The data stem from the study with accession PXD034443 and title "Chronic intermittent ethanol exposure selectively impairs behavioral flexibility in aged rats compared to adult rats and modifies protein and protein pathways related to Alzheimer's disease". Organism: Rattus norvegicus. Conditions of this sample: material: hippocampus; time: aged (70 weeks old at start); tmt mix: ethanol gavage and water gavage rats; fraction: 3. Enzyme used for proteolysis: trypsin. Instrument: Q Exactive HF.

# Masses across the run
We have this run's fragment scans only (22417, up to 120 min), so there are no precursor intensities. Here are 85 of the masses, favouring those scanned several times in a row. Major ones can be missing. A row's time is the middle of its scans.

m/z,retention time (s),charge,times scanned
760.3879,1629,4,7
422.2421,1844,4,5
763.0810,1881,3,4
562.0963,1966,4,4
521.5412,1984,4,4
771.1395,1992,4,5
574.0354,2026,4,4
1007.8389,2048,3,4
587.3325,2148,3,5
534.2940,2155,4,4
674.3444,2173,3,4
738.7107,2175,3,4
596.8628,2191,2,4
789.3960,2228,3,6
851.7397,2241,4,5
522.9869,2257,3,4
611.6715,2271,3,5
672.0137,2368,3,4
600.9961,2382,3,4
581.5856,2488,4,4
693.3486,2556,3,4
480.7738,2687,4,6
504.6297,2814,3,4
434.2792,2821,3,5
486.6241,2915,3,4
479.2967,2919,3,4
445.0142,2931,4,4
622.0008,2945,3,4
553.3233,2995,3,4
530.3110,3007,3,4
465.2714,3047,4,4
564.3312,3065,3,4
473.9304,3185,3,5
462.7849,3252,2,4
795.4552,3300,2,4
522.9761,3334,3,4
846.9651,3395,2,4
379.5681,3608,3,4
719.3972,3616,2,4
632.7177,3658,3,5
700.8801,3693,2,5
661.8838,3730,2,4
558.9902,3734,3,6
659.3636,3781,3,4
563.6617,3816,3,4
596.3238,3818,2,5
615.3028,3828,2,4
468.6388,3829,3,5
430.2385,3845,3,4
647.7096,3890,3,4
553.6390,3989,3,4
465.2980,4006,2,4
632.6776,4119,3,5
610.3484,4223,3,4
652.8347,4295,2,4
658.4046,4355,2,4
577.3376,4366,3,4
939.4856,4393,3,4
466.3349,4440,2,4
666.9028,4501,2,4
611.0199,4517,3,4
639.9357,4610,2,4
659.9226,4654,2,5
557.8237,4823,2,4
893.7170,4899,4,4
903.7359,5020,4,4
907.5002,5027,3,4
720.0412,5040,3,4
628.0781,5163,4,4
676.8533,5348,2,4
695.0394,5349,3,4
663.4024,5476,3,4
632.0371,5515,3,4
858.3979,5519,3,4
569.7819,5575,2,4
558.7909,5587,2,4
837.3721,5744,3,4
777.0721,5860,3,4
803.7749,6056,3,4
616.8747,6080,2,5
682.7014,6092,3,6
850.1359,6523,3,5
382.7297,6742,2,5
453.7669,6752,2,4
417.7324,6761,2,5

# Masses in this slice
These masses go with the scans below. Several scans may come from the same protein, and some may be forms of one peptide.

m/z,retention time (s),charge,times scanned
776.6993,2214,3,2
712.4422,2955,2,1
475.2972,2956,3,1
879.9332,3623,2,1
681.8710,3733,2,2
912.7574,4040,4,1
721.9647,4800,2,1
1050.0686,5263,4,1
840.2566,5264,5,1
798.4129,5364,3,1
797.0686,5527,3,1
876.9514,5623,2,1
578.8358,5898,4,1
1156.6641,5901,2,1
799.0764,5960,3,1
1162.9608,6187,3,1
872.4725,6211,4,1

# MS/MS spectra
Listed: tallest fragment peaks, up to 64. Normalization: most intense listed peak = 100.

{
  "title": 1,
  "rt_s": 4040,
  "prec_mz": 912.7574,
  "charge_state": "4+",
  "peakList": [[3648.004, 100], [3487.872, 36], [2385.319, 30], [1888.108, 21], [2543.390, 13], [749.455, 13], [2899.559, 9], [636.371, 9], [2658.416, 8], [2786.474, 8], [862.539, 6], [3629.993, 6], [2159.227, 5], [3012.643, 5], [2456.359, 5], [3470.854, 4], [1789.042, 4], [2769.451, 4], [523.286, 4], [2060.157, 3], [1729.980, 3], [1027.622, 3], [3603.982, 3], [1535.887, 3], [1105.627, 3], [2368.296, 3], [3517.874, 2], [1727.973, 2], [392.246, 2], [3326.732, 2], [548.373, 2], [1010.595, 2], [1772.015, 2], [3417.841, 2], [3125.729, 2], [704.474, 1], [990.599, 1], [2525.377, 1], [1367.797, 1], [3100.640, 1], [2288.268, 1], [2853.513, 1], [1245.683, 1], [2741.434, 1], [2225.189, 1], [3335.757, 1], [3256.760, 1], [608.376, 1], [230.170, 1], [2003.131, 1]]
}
Best candidate: (tmtpro)-SMIILQDSAPEVGDVPRPAPAATPPERPK(tmtpro) - 99%
Protein: SH3 and multiple ankyrin repeat domains protein 3 (Shank3, Q9JLU4)
Fragment matches:
| m/z | ion |
|---|---|
| 548.373 | y2 |
| 704.474 | y3 |
| 1027.622 | y6 |
| 1367.797 | y10 |
| 1535.887 | y12 |
| 1789.042 | y14 |
| 1888.108 | y15 |
| 2003.131 | y16 |
| 2060.157 | y17 |
| 2159.227 | y18 |
| 2288.268 | y19 |
| 2385.319 | y20 |
| 2456.359 | y21 |
| 2543.390 | y22 |
| 2658.416 | y23 |
| 2786.474 | y24 |
| 2899.559 | y25 |
| 3012.643 | y26 |
| 3125.729 | y27 |
| 3256.760 | y28 |
| 392.246 | b1 |
| 523.286 | b2 |
| 636.371 | b3 |
| 749.455 | b4 |
| 862.539 | b5 |
| 990.599 | b6 |
| 1105.627 | b7 |
| 3100.640 | b27 |
| 1010.595 | y6-NH3 |
| 1772.015 | y14-NH3 |
| 2368.296 | y20-NH3 |
| 2525.377 | y22-H2O |
| 2769.451 | y24-NH3 |
| 1245.683 | b9-H2O |
| 608.376 | a3 |
| 3648.004 | parent |

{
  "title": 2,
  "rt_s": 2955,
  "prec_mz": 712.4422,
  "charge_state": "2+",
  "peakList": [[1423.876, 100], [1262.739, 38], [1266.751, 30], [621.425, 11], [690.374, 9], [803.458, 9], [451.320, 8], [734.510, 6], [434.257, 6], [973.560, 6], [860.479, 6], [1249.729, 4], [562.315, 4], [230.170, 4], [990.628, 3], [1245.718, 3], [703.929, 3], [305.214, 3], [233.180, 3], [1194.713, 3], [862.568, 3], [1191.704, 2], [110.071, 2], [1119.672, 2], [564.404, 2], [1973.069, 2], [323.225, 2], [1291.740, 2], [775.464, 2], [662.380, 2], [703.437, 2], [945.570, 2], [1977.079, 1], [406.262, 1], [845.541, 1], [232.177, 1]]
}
Best candidate: (tmtpro)-EQQLGLK(tmtpro) - 99%
Protein: COP9 signalosome subunit 7A (Cops7a, G3V8Z9)
Fragment matches:
| m/z | ion |
|---|---|
| 451.320 | y1 |
| 564.404 | y2 |
| 621.425 | y3 |
| 734.510 | y4 |
| 862.568 | y5 |
| 990.628 | y6 |
| 434.257 | b1 |
| 562.315 | b2 |
| 690.374 | b3 |
| 803.458 | b4 |
| 860.479 | b5 |
| 973.560 | b6 |
| 845.541 | y5-NH3 |
| 406.262 | a1 |
| 662.380 | a3 |
| 775.464 | a4 |
| 945.570 | a6 |
| 703.437 | parent-H2O++ |
| 703.929 | parent-NH3++ |
| 1423.876 | parent |
| 305.214 | whole tag |

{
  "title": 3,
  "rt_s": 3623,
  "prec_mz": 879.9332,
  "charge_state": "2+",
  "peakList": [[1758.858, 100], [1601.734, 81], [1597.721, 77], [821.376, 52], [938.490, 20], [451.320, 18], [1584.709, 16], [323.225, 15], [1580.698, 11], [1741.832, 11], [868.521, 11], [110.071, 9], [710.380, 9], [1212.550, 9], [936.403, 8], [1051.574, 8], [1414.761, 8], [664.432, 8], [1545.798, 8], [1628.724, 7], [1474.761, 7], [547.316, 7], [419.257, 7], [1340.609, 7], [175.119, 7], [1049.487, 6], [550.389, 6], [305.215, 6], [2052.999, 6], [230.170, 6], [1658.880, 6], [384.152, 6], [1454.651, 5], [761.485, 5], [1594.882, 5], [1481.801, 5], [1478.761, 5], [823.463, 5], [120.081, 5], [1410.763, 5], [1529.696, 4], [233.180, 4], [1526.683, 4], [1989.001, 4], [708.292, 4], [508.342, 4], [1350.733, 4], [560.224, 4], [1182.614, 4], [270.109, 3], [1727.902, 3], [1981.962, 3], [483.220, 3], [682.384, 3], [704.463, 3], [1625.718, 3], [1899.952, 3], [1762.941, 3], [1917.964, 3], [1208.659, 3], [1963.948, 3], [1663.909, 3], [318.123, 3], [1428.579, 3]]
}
Best candidate: (tmtpro)-NQYIDLMNQC(cam)R - 99%
Protein: Fam91a1 protein (Fam91a1, B2RYP3)
Fragment matches:
| m/z | ion |
|---|---|
| 175.119 | y1 |
| 708.292 | y5 |
| 821.376 | y6 |
| 936.403 | y7 |
| 1049.487 | y8 |
| 1212.550 | y9 |
| 1340.609 | y10 |
| 419.257 | b1 |
| 547.316 | b2 |
| 710.380 | b3 |
| 823.463 | b4 |
| 938.490 | b5 |
| 1051.574 | b6 |
| 1182.614 | b7 |
| 318.123 | y2-NH3 |
| 560.224 | y4-NH3 |
| 682.384 | a3 |
| 1758.858 | parent |
| 305.215 | whole tag |

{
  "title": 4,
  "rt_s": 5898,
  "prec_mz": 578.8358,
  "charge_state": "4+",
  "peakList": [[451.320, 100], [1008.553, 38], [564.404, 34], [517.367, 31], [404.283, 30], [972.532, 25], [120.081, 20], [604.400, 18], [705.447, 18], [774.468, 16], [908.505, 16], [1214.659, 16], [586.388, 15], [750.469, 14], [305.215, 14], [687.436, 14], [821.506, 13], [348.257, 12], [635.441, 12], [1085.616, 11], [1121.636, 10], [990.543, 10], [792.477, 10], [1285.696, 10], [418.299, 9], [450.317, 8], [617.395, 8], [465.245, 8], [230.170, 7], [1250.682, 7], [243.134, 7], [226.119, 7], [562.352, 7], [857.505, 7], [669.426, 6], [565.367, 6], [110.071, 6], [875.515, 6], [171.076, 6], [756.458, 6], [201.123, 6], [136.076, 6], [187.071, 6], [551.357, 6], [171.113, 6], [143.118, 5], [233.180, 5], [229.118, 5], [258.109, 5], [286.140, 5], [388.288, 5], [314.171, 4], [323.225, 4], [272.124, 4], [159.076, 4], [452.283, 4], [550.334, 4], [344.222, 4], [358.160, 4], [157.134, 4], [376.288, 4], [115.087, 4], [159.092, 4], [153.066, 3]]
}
Best candidate: (tmtpro)-VLSTSTDLEAAVADALK(tmtpro) - 99%
Protein: Cytoplasmic linker associated protein 1 (Clasp1, F1LNR1)
Fragment matches:
| m/z | ion |
|---|---|
| 451.320 | y1 |
| 564.404 | y2 |
| 635.441 | y3 |
| 750.469 | y4 |
| 821.506 | y5 |
| 404.283 | b1 |
| 517.367 | b2 |
| 604.400 | b3 |
| 705.447 | b4 |
| 792.477 | b5 |
| 1008.553 | b7 |
| 1121.636 | b8 |
| 1250.682 | b9 |
| 586.388 | b3-H2O |
| 687.436 | b4-H2O |
| 774.468 | b5-H2O |
| 875.515 | b6-H2O |
| 990.543 | b7-H2O |
| 376.288 | a1 |
| 143.118 | internal AV-CO |
| 159.076 | internal AD-CO |
| 171.113 | internal AV |
| 187.071 | internal AD |
| 201.123 | internal LS |
| 229.118 | internal DL |
| 243.134 | internal LE |
| 258.109 | internal ADA |
| 272.124 | internal EAA |
| 286.140 | internal VAD |
| 314.171 | internal LEA |
| 358.160 | internal DLE |
| 305.215 | whole tag |

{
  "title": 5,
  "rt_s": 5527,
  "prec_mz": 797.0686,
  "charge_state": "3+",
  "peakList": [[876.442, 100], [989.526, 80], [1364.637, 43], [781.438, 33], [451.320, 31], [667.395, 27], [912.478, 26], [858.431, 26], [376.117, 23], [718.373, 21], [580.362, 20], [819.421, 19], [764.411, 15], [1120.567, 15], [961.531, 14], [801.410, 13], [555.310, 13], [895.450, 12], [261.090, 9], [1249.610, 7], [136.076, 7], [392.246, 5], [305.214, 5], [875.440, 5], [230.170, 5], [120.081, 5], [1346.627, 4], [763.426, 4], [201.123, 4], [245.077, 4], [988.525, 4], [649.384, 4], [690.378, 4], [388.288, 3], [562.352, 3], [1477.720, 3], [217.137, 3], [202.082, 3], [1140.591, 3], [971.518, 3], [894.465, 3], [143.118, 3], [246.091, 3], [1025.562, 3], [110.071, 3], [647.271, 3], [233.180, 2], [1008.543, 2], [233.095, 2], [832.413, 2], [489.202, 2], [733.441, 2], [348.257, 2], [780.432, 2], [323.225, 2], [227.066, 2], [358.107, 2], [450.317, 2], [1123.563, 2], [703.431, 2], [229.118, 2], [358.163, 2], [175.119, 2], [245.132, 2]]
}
Best candidate: (tmtpro)-SYYTGIMEDIMNSEK(tmtpro) - 99%
Protein: Fam91a1 protein (Fam91a1, B2RYP3)
Fragment matches:
| m/z | ion |
|---|---|
| 451.320 | y1 |
| 580.362 | y2 |
| 667.395 | y3 |
| 781.438 | y4 |
| 912.478 | y5 |
| 1025.562 | y6 |
| 1140.591 | y7 |
| 392.246 | b1 |
| 555.310 | b2 |
| 718.373 | b3 |
| 819.421 | b4 |
| 876.442 | b5 |
| 989.526 | b6 |
| 1120.567 | b7 |
| 1249.610 | b8 |
| 1364.637 | b9 |
| 1477.720 | b10 |
| 562.352 | y2-H2O |
| 649.384 | y3-H2O |
| 763.426 | y4-H2O |
| 764.411 | y4-NH3 |
| 894.465 | y5-H2O |
| 895.450 | y5-NH3 |
| 1008.543 | y6-NH3 |
| 1123.563 | y7-NH3 |
| 801.410 | b4-H2O |
| 858.431 | b5-H2O |
| 971.518 | b6-H2O |
| 1346.627 | b9-H2O |
| 690.378 | a3 |
| 961.531 | a6 |
| 201.123 | internal DI-CO |
| 202.082 | internal NS |
| 217.137 | internal IM-CO |
| 227.066 | internal ED-H2O |
| 229.118 | internal DI |
| 233.095 | internal ME-CO |
| 245.077 | internal ED |
| 245.132 | internal IM |
| 246.091 | internal MN |
| 261.090 | internal ME |
| 358.107 | internal MED-H2O |
| 358.163 | internal EDI |
| 376.117 | internal MED |
| 489.202 | internal IMED |
| 136.076 | Y immonium |
| 305.214 | whole tag |

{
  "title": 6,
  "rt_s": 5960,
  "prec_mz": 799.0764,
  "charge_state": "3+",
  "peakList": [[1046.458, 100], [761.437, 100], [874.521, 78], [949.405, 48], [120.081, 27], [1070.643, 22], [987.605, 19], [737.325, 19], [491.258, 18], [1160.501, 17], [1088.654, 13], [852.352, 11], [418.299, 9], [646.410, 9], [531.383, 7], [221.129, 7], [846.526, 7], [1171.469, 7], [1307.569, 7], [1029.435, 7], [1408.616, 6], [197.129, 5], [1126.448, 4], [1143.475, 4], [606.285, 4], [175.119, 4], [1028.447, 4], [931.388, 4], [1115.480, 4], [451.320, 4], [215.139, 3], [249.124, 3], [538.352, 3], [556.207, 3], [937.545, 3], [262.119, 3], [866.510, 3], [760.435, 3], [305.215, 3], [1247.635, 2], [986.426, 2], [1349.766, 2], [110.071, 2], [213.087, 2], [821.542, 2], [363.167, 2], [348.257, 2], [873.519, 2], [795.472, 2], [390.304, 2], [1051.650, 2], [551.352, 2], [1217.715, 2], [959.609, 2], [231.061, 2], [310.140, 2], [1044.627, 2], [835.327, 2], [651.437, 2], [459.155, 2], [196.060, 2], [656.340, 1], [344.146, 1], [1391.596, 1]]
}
Best candidate: (tmtpro)-LLDDIITFNPPDMDSQTR - 99%
Protein: Ectopic P-granules 5 autophagy tethering factor (Epg5, A0A0G2JZ84)
Fragment matches:
| m/z | ion |
|---|---|
| 175.119 | y1 |
| 491.258 | y4 |
| 606.285 | y5 |
| 737.325 | y6 |
| 852.352 | y7 |
| 949.405 | y8 |
| 1046.458 | y9 |
| 1160.501 | y10 |
| 1307.569 | y11 |
| 1408.616 | y12 |
| 418.299 | b1 |
| 531.383 | b2 |
| 646.410 | b3 |
| 761.437 | b4 |
| 874.521 | b5 |
| 987.605 | b6 |
| 1088.654 | b7 |
| 1349.766 | b9 |
| 835.327 | y7-NH3 |
| 931.388 | y8-H2O |
| 1028.447 | y9-H2O |
| 1029.435 | y9-NH3 |
| 1143.475 | y10-NH3 |
| 1391.596 | y12-NH3 |
| 1070.643 | b7-H2O |
| 1217.715 | b8-H2O |
| 390.304 | a1 |
| 846.526 | a5 |
| 959.609 | a6 |
| 197.129 | internal IT-H2O |
| 213.087 | internal PD |
| 215.139 | internal IT |
| 221.129 | internal TF-CO |
| 231.061 | internal DD |
| 249.124 | internal TF |
| 262.119 | internal FN |
| 310.140 | internal PPD |
| 344.146 | internal LDD |
| 363.167 | internal TFN |
| 459.155 | internal PDMD |
| 556.207 | internal PPDMD |
| 120.081 | F immonium |
| 305.215 | whole tag |

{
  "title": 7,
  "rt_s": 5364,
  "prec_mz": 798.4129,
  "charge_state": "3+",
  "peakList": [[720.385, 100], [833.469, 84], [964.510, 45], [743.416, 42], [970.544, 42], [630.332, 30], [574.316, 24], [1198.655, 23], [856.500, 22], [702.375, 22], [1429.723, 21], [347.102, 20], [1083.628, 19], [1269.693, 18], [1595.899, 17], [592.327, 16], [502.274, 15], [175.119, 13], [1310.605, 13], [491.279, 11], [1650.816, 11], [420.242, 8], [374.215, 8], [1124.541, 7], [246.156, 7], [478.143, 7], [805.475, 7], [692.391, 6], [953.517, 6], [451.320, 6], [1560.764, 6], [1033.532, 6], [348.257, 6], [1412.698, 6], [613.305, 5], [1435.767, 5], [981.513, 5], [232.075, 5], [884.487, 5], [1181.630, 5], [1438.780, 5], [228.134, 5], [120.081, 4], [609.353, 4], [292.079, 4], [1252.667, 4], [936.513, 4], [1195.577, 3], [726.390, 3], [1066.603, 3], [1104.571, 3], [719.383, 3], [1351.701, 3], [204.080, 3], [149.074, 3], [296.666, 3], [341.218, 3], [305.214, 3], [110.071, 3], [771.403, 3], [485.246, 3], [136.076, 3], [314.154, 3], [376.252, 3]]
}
Best candidate: (tmtpro)-DATQLMC(cam)ADLNLLQQQAR - 99%
Protein: Ectopic P-granules 5 autophagy tethering factor (Epg5, A0A0G2JZ84)
Fragment matches:
| m/z | ion |
|---|---|
| 175.119 | y1 |
| 246.156 | y2 |
| 374.215 | y3 |
| 502.274 | y4 |
| 630.332 | y5 |
| 743.416 | y6 |
| 856.500 | y7 |
| 970.544 | y8 |
| 1083.628 | y9 |
| 1198.655 | y10 |
| 1269.693 | y11 |
| 1429.723 | y12 |
| 1560.764 | y13 |
| 420.242 | b1 |
| 491.279 | b2 |
| 592.327 | b3 |
| 720.385 | b4 |
| 833.469 | b5 |
| 964.510 | b6 |
| 1124.541 | b7 |
| 1195.577 | b8 |
| 1310.605 | b9 |
| 1650.816 | b12 |
| 485.246 | y4-NH3 |
| 613.305 | y5-NH3 |
| 726.390 | y6-NH3 |
| 953.517 | y8-NH3 |
| 1066.603 | y9-NH3 |
| 1181.630 | y10-NH3 |
| 1252.667 | y11-NH3 |
| 1412.698 | y12-NH3 |
| 574.316 | b3-H2O |
| 702.375 | b4-H2O |
| 692.391 | a4 |
| 805.475 | a5 |
| 936.513 | a6 |
| 204.080 | internal C(cam)A-CO |
| 228.134 | internal LN |
| 232.075 | internal C(cam)A |
| 292.079 | internal MC(cam) |
| 341.218 | internal LNL |
| 347.102 | internal C(cam)AD |
| 478.143 | internal MC(cam)AD |
| 305.214 | whole tag |

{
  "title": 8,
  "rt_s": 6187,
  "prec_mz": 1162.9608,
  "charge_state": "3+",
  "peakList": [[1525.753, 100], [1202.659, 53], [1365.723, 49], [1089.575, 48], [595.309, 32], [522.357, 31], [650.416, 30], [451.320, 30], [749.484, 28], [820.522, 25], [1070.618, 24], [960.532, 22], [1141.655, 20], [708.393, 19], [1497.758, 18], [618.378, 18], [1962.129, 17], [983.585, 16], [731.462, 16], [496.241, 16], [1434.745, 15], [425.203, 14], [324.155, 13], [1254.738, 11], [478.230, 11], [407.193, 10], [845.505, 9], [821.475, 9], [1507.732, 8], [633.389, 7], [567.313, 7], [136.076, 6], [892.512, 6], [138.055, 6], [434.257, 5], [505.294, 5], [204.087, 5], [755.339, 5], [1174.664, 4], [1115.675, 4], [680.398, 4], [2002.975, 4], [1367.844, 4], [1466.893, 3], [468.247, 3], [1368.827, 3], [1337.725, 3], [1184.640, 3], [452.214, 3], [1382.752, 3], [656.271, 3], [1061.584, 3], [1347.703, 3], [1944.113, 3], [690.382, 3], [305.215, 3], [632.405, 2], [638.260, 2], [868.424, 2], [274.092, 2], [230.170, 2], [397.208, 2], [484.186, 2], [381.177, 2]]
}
Best candidate: (tmtpro)-EAILNDEIYC(cam)PPETAVLLASYAVQAK(tmtpro) - 99%
Protein: Radixin (Rdx, Q5PQK5)
Fragment matches:
| m/z | ion |
|---|---|
| 451.320 | y1 |
| 522.357 | y2 |
| 650.416 | y3 |
| 749.484 | y4 |
| 820.522 | y5 |
| 983.585 | y6 |
| 1070.618 | y7 |
| 1141.655 | y8 |
| 1254.738 | y9 |
| 1466.893 | y11 |
| 1962.129 | y16 |
| 1061.584 | y17++ |
| 434.257 | b1 |
| 505.294 | b2 |
| 618.378 | b3 |
| 731.462 | b4 |
| 845.505 | b5 |
| 960.532 | b6 |
| 1089.575 | b7 |
| 1202.659 | b8 |
| 1365.723 | b9 |
| 1525.753 | b10 |
| 632.405 | y3-H2O |
| 633.389 | y3-NH3 |
| 1944.113 | y16-H2O |
| 1184.640 | b8-H2O |
| 1347.703 | b9-H2O |
| 1507.732 | b10-H2O |
| 2002.975 | b15-H2O |
| 1174.664 | a8 |
| 1337.725 | a9 |
| 1497.758 | a10 |
| 324.155 | internal PPE |
| 425.203 | internal PPET |
| 484.186 | internal C(cam)PPE |
| 496.241 | internal PPETA |
| 595.309 | internal PPETAV |
| 136.076 | Y immonium |
| 305.215 | whole tag |

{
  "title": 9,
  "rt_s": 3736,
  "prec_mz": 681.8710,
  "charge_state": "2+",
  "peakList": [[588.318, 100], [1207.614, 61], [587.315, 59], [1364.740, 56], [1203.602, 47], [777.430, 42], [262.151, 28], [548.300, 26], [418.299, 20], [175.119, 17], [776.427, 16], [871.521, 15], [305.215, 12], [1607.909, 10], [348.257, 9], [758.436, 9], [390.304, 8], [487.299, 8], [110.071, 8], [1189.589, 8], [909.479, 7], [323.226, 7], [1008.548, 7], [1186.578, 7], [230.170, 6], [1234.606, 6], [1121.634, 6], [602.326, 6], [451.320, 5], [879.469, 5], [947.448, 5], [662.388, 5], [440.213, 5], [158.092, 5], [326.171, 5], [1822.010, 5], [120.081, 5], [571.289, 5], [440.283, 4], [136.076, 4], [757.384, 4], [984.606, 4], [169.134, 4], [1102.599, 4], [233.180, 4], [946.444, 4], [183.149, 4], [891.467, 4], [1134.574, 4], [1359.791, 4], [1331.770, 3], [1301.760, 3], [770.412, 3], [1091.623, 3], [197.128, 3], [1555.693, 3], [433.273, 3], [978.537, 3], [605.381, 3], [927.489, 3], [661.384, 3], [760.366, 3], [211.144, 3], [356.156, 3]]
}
Best candidate: (tmtpro)-LWGDPVESR - 98%
Protein: SH3 and multiple ankyrin repeat domains protein 3 (Shank3, Q9JLU4)
Fragment matches:
| m/z | ion |
|---|---|
| 175.119 | y1 |
| 262.151 | y2 |
| 587.315 | y5 |
| 418.299 | b1 |
| 776.427 | b4 |
| 158.092 | y1-NH3 |
| 390.304 | a1 |
| 326.171 | internal PVE |
| 305.215 | whole tag |

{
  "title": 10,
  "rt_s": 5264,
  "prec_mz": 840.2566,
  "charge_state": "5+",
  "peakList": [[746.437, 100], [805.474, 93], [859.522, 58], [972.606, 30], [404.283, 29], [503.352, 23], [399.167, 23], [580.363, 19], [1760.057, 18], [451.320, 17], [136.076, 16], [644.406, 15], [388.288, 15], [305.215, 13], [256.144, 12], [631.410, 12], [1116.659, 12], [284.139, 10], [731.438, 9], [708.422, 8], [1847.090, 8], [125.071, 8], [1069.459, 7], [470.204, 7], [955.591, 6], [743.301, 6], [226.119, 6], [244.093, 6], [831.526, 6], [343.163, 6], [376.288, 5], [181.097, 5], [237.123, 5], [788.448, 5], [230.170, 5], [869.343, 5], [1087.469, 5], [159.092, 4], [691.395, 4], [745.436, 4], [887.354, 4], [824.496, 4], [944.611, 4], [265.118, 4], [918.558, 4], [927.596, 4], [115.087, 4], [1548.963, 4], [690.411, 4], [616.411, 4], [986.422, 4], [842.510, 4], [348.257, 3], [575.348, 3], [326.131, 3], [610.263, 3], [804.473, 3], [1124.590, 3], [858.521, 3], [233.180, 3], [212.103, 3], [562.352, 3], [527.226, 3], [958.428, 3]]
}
Best candidate: (tmtpro)-VVQDLIPWDAGTDSGVTYESPNK(tmtpro)PTIPQEK(tmtpro) - 99%
Protein: Spondin-1 (Spon1, P35446)
Fragment matches:
| m/z | ion |
|---|---|
| 451.320 | y1 |
| 580.363 | y2 |
| 708.422 | y3 |
| 805.474 | y4 |
| 918.558 | y5 |
| 1116.659 | y7 |
| 1548.963 | y8 |
| 1760.057 | y10 |
| 1847.090 | y11 |
| 404.283 | b1 |
| 503.352 | b2 |
| 631.410 | b3 |
| 746.437 | b4 |
| 859.522 | b5 |
| 972.606 | b6 |
| 562.352 | y2-H2O |
| 690.411 | y3-H2O |
| 691.395 | y3-NH3 |
| 788.448 | y4-NH3 |
| 376.288 | a1 |
| 831.526 | a5 |
| 944.611 | a6 |
| 212.103 | internal PN |
| 226.119 | internal PQ |
| 237.123 | internal TY-CO |
| 244.093 | internal QD |
| 256.144 | internal PW-CO |
| 265.118 | internal TY |
| 284.139 | internal PW |
| 343.163 | internal VQD |
| 399.167 | internal PWD |
| 470.204 | internal PWDA |
| 527.226 | internal PWDAG |
| 644.406 | internal PNK(tmtpro) |
| 731.438 | internal SPNK(tmtpro) |
| 842.510 | internal PNK(tmtpro)PT |
| 955.591 | internal PNK(tmtpro)PTI |
| 136.076 | Y immonium |
| 159.092 | W immonium |
| 305.215 | whole tag |

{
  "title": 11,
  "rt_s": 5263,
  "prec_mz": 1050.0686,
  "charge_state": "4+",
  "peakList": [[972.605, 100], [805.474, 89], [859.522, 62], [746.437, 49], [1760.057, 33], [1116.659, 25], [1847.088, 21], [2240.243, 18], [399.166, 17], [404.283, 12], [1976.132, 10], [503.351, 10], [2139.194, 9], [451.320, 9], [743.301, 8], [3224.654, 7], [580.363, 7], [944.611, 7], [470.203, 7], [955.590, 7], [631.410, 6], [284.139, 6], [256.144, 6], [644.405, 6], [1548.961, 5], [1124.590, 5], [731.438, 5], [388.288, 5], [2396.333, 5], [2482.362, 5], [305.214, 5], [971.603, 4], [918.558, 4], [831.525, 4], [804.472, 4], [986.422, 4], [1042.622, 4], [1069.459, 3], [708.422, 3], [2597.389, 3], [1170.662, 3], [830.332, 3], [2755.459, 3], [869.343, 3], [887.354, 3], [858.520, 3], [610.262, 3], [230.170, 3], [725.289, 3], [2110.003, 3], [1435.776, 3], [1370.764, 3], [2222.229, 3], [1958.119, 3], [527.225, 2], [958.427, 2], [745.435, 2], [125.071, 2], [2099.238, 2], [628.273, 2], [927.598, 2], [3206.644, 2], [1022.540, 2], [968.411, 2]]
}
Same neutral mass as scan 10, in a different charge state and at about the same time. The peaks in common include scan 10's y2, y3, y4, y5, y7, y8, y10 and y11.
Best candidate: (tmtpro)-VVQDLIPWDAGTDSGVTYESPNK(tmtpro)PTIPQEK(tmtpro) - 99%
Protein: Spondin-1 (Spon1, P35446)
Fragment matches:
| m/z | ion |
|---|---|
| 451.320 | y1 |
| 580.363 | y2 |
| 708.422 | y3 |
| 805.474 | y4 |
| 918.558 | y5 |
| 1116.659 | y7 |
| 1548.961 | y8 |
| 1760.057 | y10 |
| 1847.088 | y11 |
| 1976.132 | y12 |
| 2139.194 | y13 |
| 2240.243 | y14 |
| 2396.333 | y16 |
| 404.283 | b1 |
| 503.351 | b2 |
| 631.410 | b3 |
| 746.437 | b4 |
| 859.522 | b5 |
| 972.605 | b6 |
| 1370.764 | b9 |
| 1958.119 | y12-H2O |
| 2222.229 | y14-H2O |
| 831.525 | a5 |
| 944.611 | a6 |
| 256.144 | internal PW-CO |
| 284.139 | internal PW |
| 399.166 | internal PWD |
| 470.203 | internal PWDA |
| 527.225 | internal PWDAG |
| 628.273 | internal PWDAGT |
| 644.405 | internal PNK(tmtpro) |
| 731.438 | internal SPNK(tmtpro) |
| 955.590 | internal PNK(tmtpro)PTI |
| 305.214 | whole tag |

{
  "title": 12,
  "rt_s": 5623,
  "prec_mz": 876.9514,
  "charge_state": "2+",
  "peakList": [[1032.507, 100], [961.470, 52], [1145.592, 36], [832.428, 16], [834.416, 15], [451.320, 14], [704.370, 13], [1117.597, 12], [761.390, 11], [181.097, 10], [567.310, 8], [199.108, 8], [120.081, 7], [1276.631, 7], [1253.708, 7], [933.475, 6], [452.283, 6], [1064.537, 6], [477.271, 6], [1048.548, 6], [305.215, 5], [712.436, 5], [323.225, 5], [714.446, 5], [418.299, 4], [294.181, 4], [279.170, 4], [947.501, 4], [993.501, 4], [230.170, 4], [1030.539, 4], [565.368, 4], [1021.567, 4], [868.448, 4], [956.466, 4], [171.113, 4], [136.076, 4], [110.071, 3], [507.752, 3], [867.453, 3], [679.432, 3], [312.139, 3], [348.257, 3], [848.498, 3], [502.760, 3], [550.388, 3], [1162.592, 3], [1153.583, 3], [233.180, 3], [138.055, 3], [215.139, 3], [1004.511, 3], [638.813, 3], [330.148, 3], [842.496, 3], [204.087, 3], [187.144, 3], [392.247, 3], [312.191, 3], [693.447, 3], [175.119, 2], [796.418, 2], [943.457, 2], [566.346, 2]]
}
Best candidate: (tmtpro)-FDHGAEAIMPTIF - 99%
Protein: Cytoplasmic linker associated protein 1 (Clasp1, F1LNR1)
Fragment matches:
| m/z | ion |
|---|---|
| 279.170 | y2 |
| 477.271 | y4 |
| 452.283 | b1 |
| 567.310 | b2 |
| 704.370 | b3 |
| 761.390 | b4 |
| 832.428 | b5 |
| 961.470 | b6 |
| 1032.507 | b7 |
| 1145.592 | b8 |
| 1276.631 | b9 |
| 638.813 | b9++ |
| 943.457 | b6-H2O |
| 507.752 | b7-H2O++ |
| 933.475 | a6 |
| 1004.511 | a7 |
| 1117.597 | a8 |
| 171.113 | internal PT-CO |
| 181.097 | internal PT-H2O |
| 187.144 | internal TI-CO |
| 199.108 | internal PT |
| 215.139 | internal TI |
| 294.181 | internal PTI-H2O |
| 312.139 | internal MPT-H2O |
| 312.191 | internal PTI |
| 330.148 | internal MPT |
| 110.071 | H immonium |
| 120.081 | F immonium |
| 305.215 | whole tag |

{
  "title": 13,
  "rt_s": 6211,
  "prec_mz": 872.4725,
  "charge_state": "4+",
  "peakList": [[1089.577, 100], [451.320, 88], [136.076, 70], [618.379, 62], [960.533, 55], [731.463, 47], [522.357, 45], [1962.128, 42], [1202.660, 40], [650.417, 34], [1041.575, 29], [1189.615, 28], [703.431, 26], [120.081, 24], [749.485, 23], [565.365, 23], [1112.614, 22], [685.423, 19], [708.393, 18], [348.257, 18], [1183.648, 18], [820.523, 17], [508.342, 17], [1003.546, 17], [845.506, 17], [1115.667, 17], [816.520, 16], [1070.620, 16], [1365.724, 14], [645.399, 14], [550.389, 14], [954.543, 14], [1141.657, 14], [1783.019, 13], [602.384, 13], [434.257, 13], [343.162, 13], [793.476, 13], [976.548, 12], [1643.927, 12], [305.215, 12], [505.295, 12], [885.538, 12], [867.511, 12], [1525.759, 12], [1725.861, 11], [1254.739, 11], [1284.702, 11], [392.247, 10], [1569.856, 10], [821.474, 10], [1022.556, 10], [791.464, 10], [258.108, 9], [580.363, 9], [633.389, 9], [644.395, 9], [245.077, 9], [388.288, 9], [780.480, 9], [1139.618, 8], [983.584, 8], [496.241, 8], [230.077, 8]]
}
The same neutral mass as scan 8, at another charge and at about the same time. Recurring here: scan 8's y3, y4, y5, y6, y7, y8, y9 and y16.
Best candidate: (tmtpro)-EAILNDEIYC(cam)PPETAVLLASYAVQAK(tmtpro) - 99%
Protein: Radixin (Rdx, Q5PQK5)
Fragment matches:
| m/z | ion |
|---|---|
| 451.320 | y1 |
| 522.357 | y2 |
| 650.417 | y3 |
| 749.485 | y4 |
| 820.523 | y5 |
| 983.584 | y6 |
| 1070.620 | y7 |
| 1141.657 | y8 |
| 1254.739 | y9 |
| 1962.128 | y16 |
| 434.257 | b1 |
| 505.295 | b2 |
| 618.379 | b3 |
| 731.463 | b4 |
| 845.506 | b5 |
| 960.533 | b6 |
| 1089.577 | b7 |
| 1202.660 | b8 |
| 1365.724 | b9 |
| 1525.759 | b10 |
| 633.389 | y3-NH3 |
| 230.077 | internal ND |
| 245.077 | internal DE |
| 343.162 | internal LND |
| 496.241 | internal PPETA |
| 136.076 | Y immonium |
| 305.215 | whole tag |

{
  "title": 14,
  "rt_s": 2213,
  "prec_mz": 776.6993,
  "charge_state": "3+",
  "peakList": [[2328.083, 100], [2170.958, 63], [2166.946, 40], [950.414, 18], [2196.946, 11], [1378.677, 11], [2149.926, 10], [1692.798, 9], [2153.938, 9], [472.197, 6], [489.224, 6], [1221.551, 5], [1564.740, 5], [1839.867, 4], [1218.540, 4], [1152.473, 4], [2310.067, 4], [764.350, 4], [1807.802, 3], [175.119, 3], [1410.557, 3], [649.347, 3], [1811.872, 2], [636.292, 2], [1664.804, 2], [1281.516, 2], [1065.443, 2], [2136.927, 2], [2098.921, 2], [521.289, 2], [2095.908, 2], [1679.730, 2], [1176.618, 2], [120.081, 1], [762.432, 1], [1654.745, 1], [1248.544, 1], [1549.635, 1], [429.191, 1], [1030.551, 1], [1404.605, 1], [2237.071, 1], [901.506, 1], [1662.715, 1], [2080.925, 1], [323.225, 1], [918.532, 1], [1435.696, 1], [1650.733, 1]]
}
Best candidate: (tmtpro)-SEQLREESDGEQFPGC(cam)R - 99%
Protein: Spondin-1 (Spon1, P35446)
Fragment matches:
| m/z | ion |
|---|---|
| 175.119 | y1 |
| 489.224 | y4 |
| 636.292 | y5 |
| 764.350 | y6 |
| 950.414 | y8 |
| 1065.443 | y9 |
| 1152.473 | y10 |
| 1281.516 | y11 |
| 1410.557 | y12 |
| 1679.730 | y14 |
| 1807.802 | y15 |
| 521.289 | b2 |
| 649.347 | b3 |
| 762.432 | b4 |
| 918.532 | b5 |
| 1176.618 | b7 |
| 1378.677 | b9 |
| 1435.696 | b10 |
| 1564.740 | b11 |
| 1692.798 | b12 |
| 1839.867 | b13 |
| 472.197 | y4-NH3 |
| 1549.635 | y13-NH3 |
| 1662.715 | y14-NH3 |
| 901.506 | b5-NH3 |
| 1030.551 | b6-NH3 |
| 2136.927 | b16-NH3 |
| 1664.804 | a12 |
| 1811.872 | a13 |
| 2328.083 | parent |
| 120.081 | F immonium |

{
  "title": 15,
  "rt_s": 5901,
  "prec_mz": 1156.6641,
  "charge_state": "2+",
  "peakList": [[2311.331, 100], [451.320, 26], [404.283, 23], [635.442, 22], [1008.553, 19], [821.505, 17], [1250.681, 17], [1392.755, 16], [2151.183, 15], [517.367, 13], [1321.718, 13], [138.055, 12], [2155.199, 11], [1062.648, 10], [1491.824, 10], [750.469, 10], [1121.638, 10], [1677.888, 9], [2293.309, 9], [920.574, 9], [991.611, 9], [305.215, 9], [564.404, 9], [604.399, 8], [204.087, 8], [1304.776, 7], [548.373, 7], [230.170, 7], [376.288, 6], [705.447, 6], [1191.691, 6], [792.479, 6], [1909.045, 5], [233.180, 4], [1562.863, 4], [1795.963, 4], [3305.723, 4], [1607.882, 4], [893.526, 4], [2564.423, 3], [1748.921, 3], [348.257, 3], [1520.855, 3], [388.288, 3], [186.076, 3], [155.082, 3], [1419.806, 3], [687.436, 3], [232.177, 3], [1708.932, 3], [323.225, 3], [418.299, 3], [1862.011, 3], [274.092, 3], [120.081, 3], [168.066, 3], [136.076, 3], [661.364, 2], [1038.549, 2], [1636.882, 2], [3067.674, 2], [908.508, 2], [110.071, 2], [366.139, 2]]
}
The same neutral mass as scan 4, in a different charge state and at about the same time. Shared peaks include scan 4's b7, b8, b9, y1, y2, y3, y4 and y5.
Best candidate: (tmtpro)-VLSTSTDLEAAVADALK(tmtpro) - 99%
Protein: Cytoplasmic linker associated protein 1 (Clasp1, F1LNR1)
Fragment matches:
| m/z | ion |
|---|---|
| 451.320 | y1 |
| 564.404 | y2 |
| 635.442 | y3 |
| 750.469 | y4 |
| 821.505 | y5 |
| 920.574 | y6 |
| 991.611 | y7 |
| 1062.648 | y8 |
| 1191.691 | y9 |
| 1304.776 | y10 |
| 1419.806 | y11 |
| 1520.855 | y12 |
| 1607.882 | y13 |
| 1708.932 | y14 |
| 1795.963 | y15 |
| 1909.045 | y16 |
| 404.283 | b1 |
| 517.367 | b2 |
| 604.399 | b3 |
| 705.447 | b4 |
| 792.479 | b5 |
| 893.526 | b6 |
| 1008.553 | b7 |
| 1121.638 | b8 |
| 1250.681 | b9 |
| 1321.718 | b10 |
| 1392.755 | b11 |
| 1491.824 | b12 |
| 1562.863 | b13 |
| 1677.888 | b14 |
| 1748.921 | b15 |
| 1862.011 | b16 |
| 687.436 | b4-H2O |
| 376.288 | a1 |
| 305.215 | whole tag |

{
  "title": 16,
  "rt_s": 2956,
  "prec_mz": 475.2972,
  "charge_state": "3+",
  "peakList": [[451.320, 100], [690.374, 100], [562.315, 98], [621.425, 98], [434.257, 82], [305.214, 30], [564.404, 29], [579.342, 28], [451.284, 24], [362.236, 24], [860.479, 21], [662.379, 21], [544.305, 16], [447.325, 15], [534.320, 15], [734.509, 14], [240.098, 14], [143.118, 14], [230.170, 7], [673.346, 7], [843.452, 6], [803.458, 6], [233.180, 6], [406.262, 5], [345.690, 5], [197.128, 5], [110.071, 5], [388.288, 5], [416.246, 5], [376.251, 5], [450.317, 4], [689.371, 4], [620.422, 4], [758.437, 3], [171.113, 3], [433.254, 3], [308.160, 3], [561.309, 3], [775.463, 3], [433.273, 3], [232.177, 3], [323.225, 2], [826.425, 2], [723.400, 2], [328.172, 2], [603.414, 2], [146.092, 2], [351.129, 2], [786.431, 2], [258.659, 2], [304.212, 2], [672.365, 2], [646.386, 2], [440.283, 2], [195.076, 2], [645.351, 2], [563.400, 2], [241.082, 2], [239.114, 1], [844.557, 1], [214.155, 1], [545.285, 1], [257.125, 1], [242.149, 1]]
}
Same neutral mass as scan 2, at another charge and at about the same time. Recurring here: scan 2's b2, b3, b4, b5, y1, y2, y3 and y4.
Best candidate: (tmtpro)-EQQLGLK(tmtpro) - 99%
Protein: COP9 signalosome subunit 7A (Cops7a, G3V8Z9)
Fragment matches:
| m/z | ion |
|---|---|
| 451.320 | y1 |
| 564.404 | y2 |
| 621.425 | y3 |
| 734.509 | y4 |
| 434.257 | b1 |
| 562.315 | b2 |
| 690.374 | b3 |
| 803.458 | b4 |
| 860.479 | b5 |
| 603.414 | y3-H2O |
| 544.305 | b2-H2O |
| 545.285 | b2-NH3 |
| 672.365 | b3-H2O |
| 673.346 | b3-NH3 |
| 786.431 | b4-NH3 |
| 843.452 | b5-NH3 |
| 406.262 | a1 |
| 534.320 | a2 |
| 662.379 | a3 |
| 775.463 | a4 |
| 143.118 | internal LG-CO |
| 171.113 | internal LG |
| 214.155 | internal QL-CO |
| 242.149 | internal QL |
| 257.125 | internal QQ |
| 305.214 | whole tag |

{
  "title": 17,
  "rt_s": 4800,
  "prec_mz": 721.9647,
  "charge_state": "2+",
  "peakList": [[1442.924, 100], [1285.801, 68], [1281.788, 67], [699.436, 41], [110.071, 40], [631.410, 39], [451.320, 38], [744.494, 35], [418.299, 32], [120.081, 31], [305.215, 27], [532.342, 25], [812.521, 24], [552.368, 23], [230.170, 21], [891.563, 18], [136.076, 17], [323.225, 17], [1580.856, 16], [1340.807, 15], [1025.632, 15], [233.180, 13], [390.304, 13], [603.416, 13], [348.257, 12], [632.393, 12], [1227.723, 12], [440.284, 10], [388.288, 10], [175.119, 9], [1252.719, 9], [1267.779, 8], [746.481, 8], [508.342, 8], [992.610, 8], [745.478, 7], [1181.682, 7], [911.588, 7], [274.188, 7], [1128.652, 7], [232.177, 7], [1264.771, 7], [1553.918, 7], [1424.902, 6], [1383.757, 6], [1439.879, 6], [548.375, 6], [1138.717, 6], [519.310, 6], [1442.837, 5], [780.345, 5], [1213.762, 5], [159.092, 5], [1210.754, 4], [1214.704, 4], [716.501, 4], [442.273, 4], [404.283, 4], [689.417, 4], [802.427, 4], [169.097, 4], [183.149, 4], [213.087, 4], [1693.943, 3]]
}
Best candidate: (tmtpro)-LNVIFTK(tmtpro) - 99%
Protein: Cytoplasmic linker associated protein 1 (Clasp1, F1LNR1)
Fragment matches:
| m/z | ion |
|---|---|
| 451.320 | y1 |
| 552.368 | y2 |
| 699.436 | y3 |
| 812.521 | y4 |
| 911.588 | y5 |
| 1025.632 | y6 |
| 418.299 | b1 |
| 532.342 | b2 |
| 631.410 | b3 |
| 744.494 | b4 |
| 891.563 | b5 |
| 992.610 | b6 |
| 390.304 | a1 |
| 603.416 | a3 |
| 716.501 | a4 |
| 1442.924 | parent |
| 120.081 | F immonium |
| 305.215 | whole tag |

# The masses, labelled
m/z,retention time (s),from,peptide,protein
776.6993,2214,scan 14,(tmtpro)-SEQLREESDGEQFPGC(cam)R,Spon1
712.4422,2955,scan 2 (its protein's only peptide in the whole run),(tmtpro)-EQQLGLK(tmtpro),Cops7a (rests on one peptide)
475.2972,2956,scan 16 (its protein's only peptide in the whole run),(tmtpro)-EQQLGLK(tmtpro),Cops7a (rests on one peptide)
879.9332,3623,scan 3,(tmtpro)-NQYIDLMNQC(cam)R,Fam91a1
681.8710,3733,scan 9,(tmtpro)-LWGDPVESR,Shank3
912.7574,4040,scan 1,(tmtpro)-SMIILQDSAPEVGDVPRPAPAATPPERPK(tmtpro),Shank3
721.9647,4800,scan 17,(tmtpro)-LNVIFTK(tmtpro),Clasp1
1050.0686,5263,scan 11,(tmtpro)-VVQDLIPWDAGTDSGVTYESPNK(tmtpro)PTIPQEK(tmtpro),Spon1
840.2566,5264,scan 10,(tmtpro)-VVQDLIPWDAGTDSGVTYESPNK(tmtpro)PTIPQEK(tmtpro),Spon1
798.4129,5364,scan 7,(tmtpro)-DATQLMC(cam)ADLNLLQQQAR,Epg5
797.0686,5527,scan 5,(tmtpro)-SYYTGIMEDIMNSEK(tmtpro),Fam91a1
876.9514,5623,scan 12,(tmtpro)-FDHGAEAIMPTIF,Clasp1
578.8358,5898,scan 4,(tmtpro)-VLSTSTDLEAAVADALK(tmtpro),Clasp1
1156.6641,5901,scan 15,(tmtpro)-VLSTSTDLEAAVADALK(tmtpro),Clasp1
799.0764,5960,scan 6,(tmtpro)-LLDDIITFNPPDMDSQTR,Epg5
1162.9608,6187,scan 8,(tmtpro)-EAILNDEIYC(cam)PPETAVLLASYAVQAK(tmtpro),Rdx
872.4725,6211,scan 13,(tmtpro)-EAILNDEIYC(cam)PPETAVLLASYAVQAK(tmtpro),Rdx

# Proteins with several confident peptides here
- Scans 1 and 9: 2 peptides of SH3 and multiple ankyrin repeat domains protein 3 (Shank3, Q9JLU4). These scans cover residues 891-919 and 1474-1482 of its 1740 residues.
- Scans 3 and 5: 2 peptides of Fam91a1 protein (Fam91a1, B2RYP3). These scans cover residues 96-110 and 132-142 of its 838 residues.
- Scans 4, 12, 15 and 17: 3 peptides of Cytoplasmic linker associated protein 1 (Clasp1, F1LNR1). These scans cover residues 216-222, 403-415 and 749-765 of its 1488 residues.
- Scans 6 and 7: 2 peptides of Ectopic P-granules 5 autophagy tethering factor (Epg5, A0A0G2JZ84). These scans cover residues 1528-1545 and 2241-2258 of its 2575 residues.
- Scans 10, 11 and 14: 2 peptides of Spondin-1 (Spon1, P35446). These scans cover residues 346-375 and 740-756 of its 807 residues.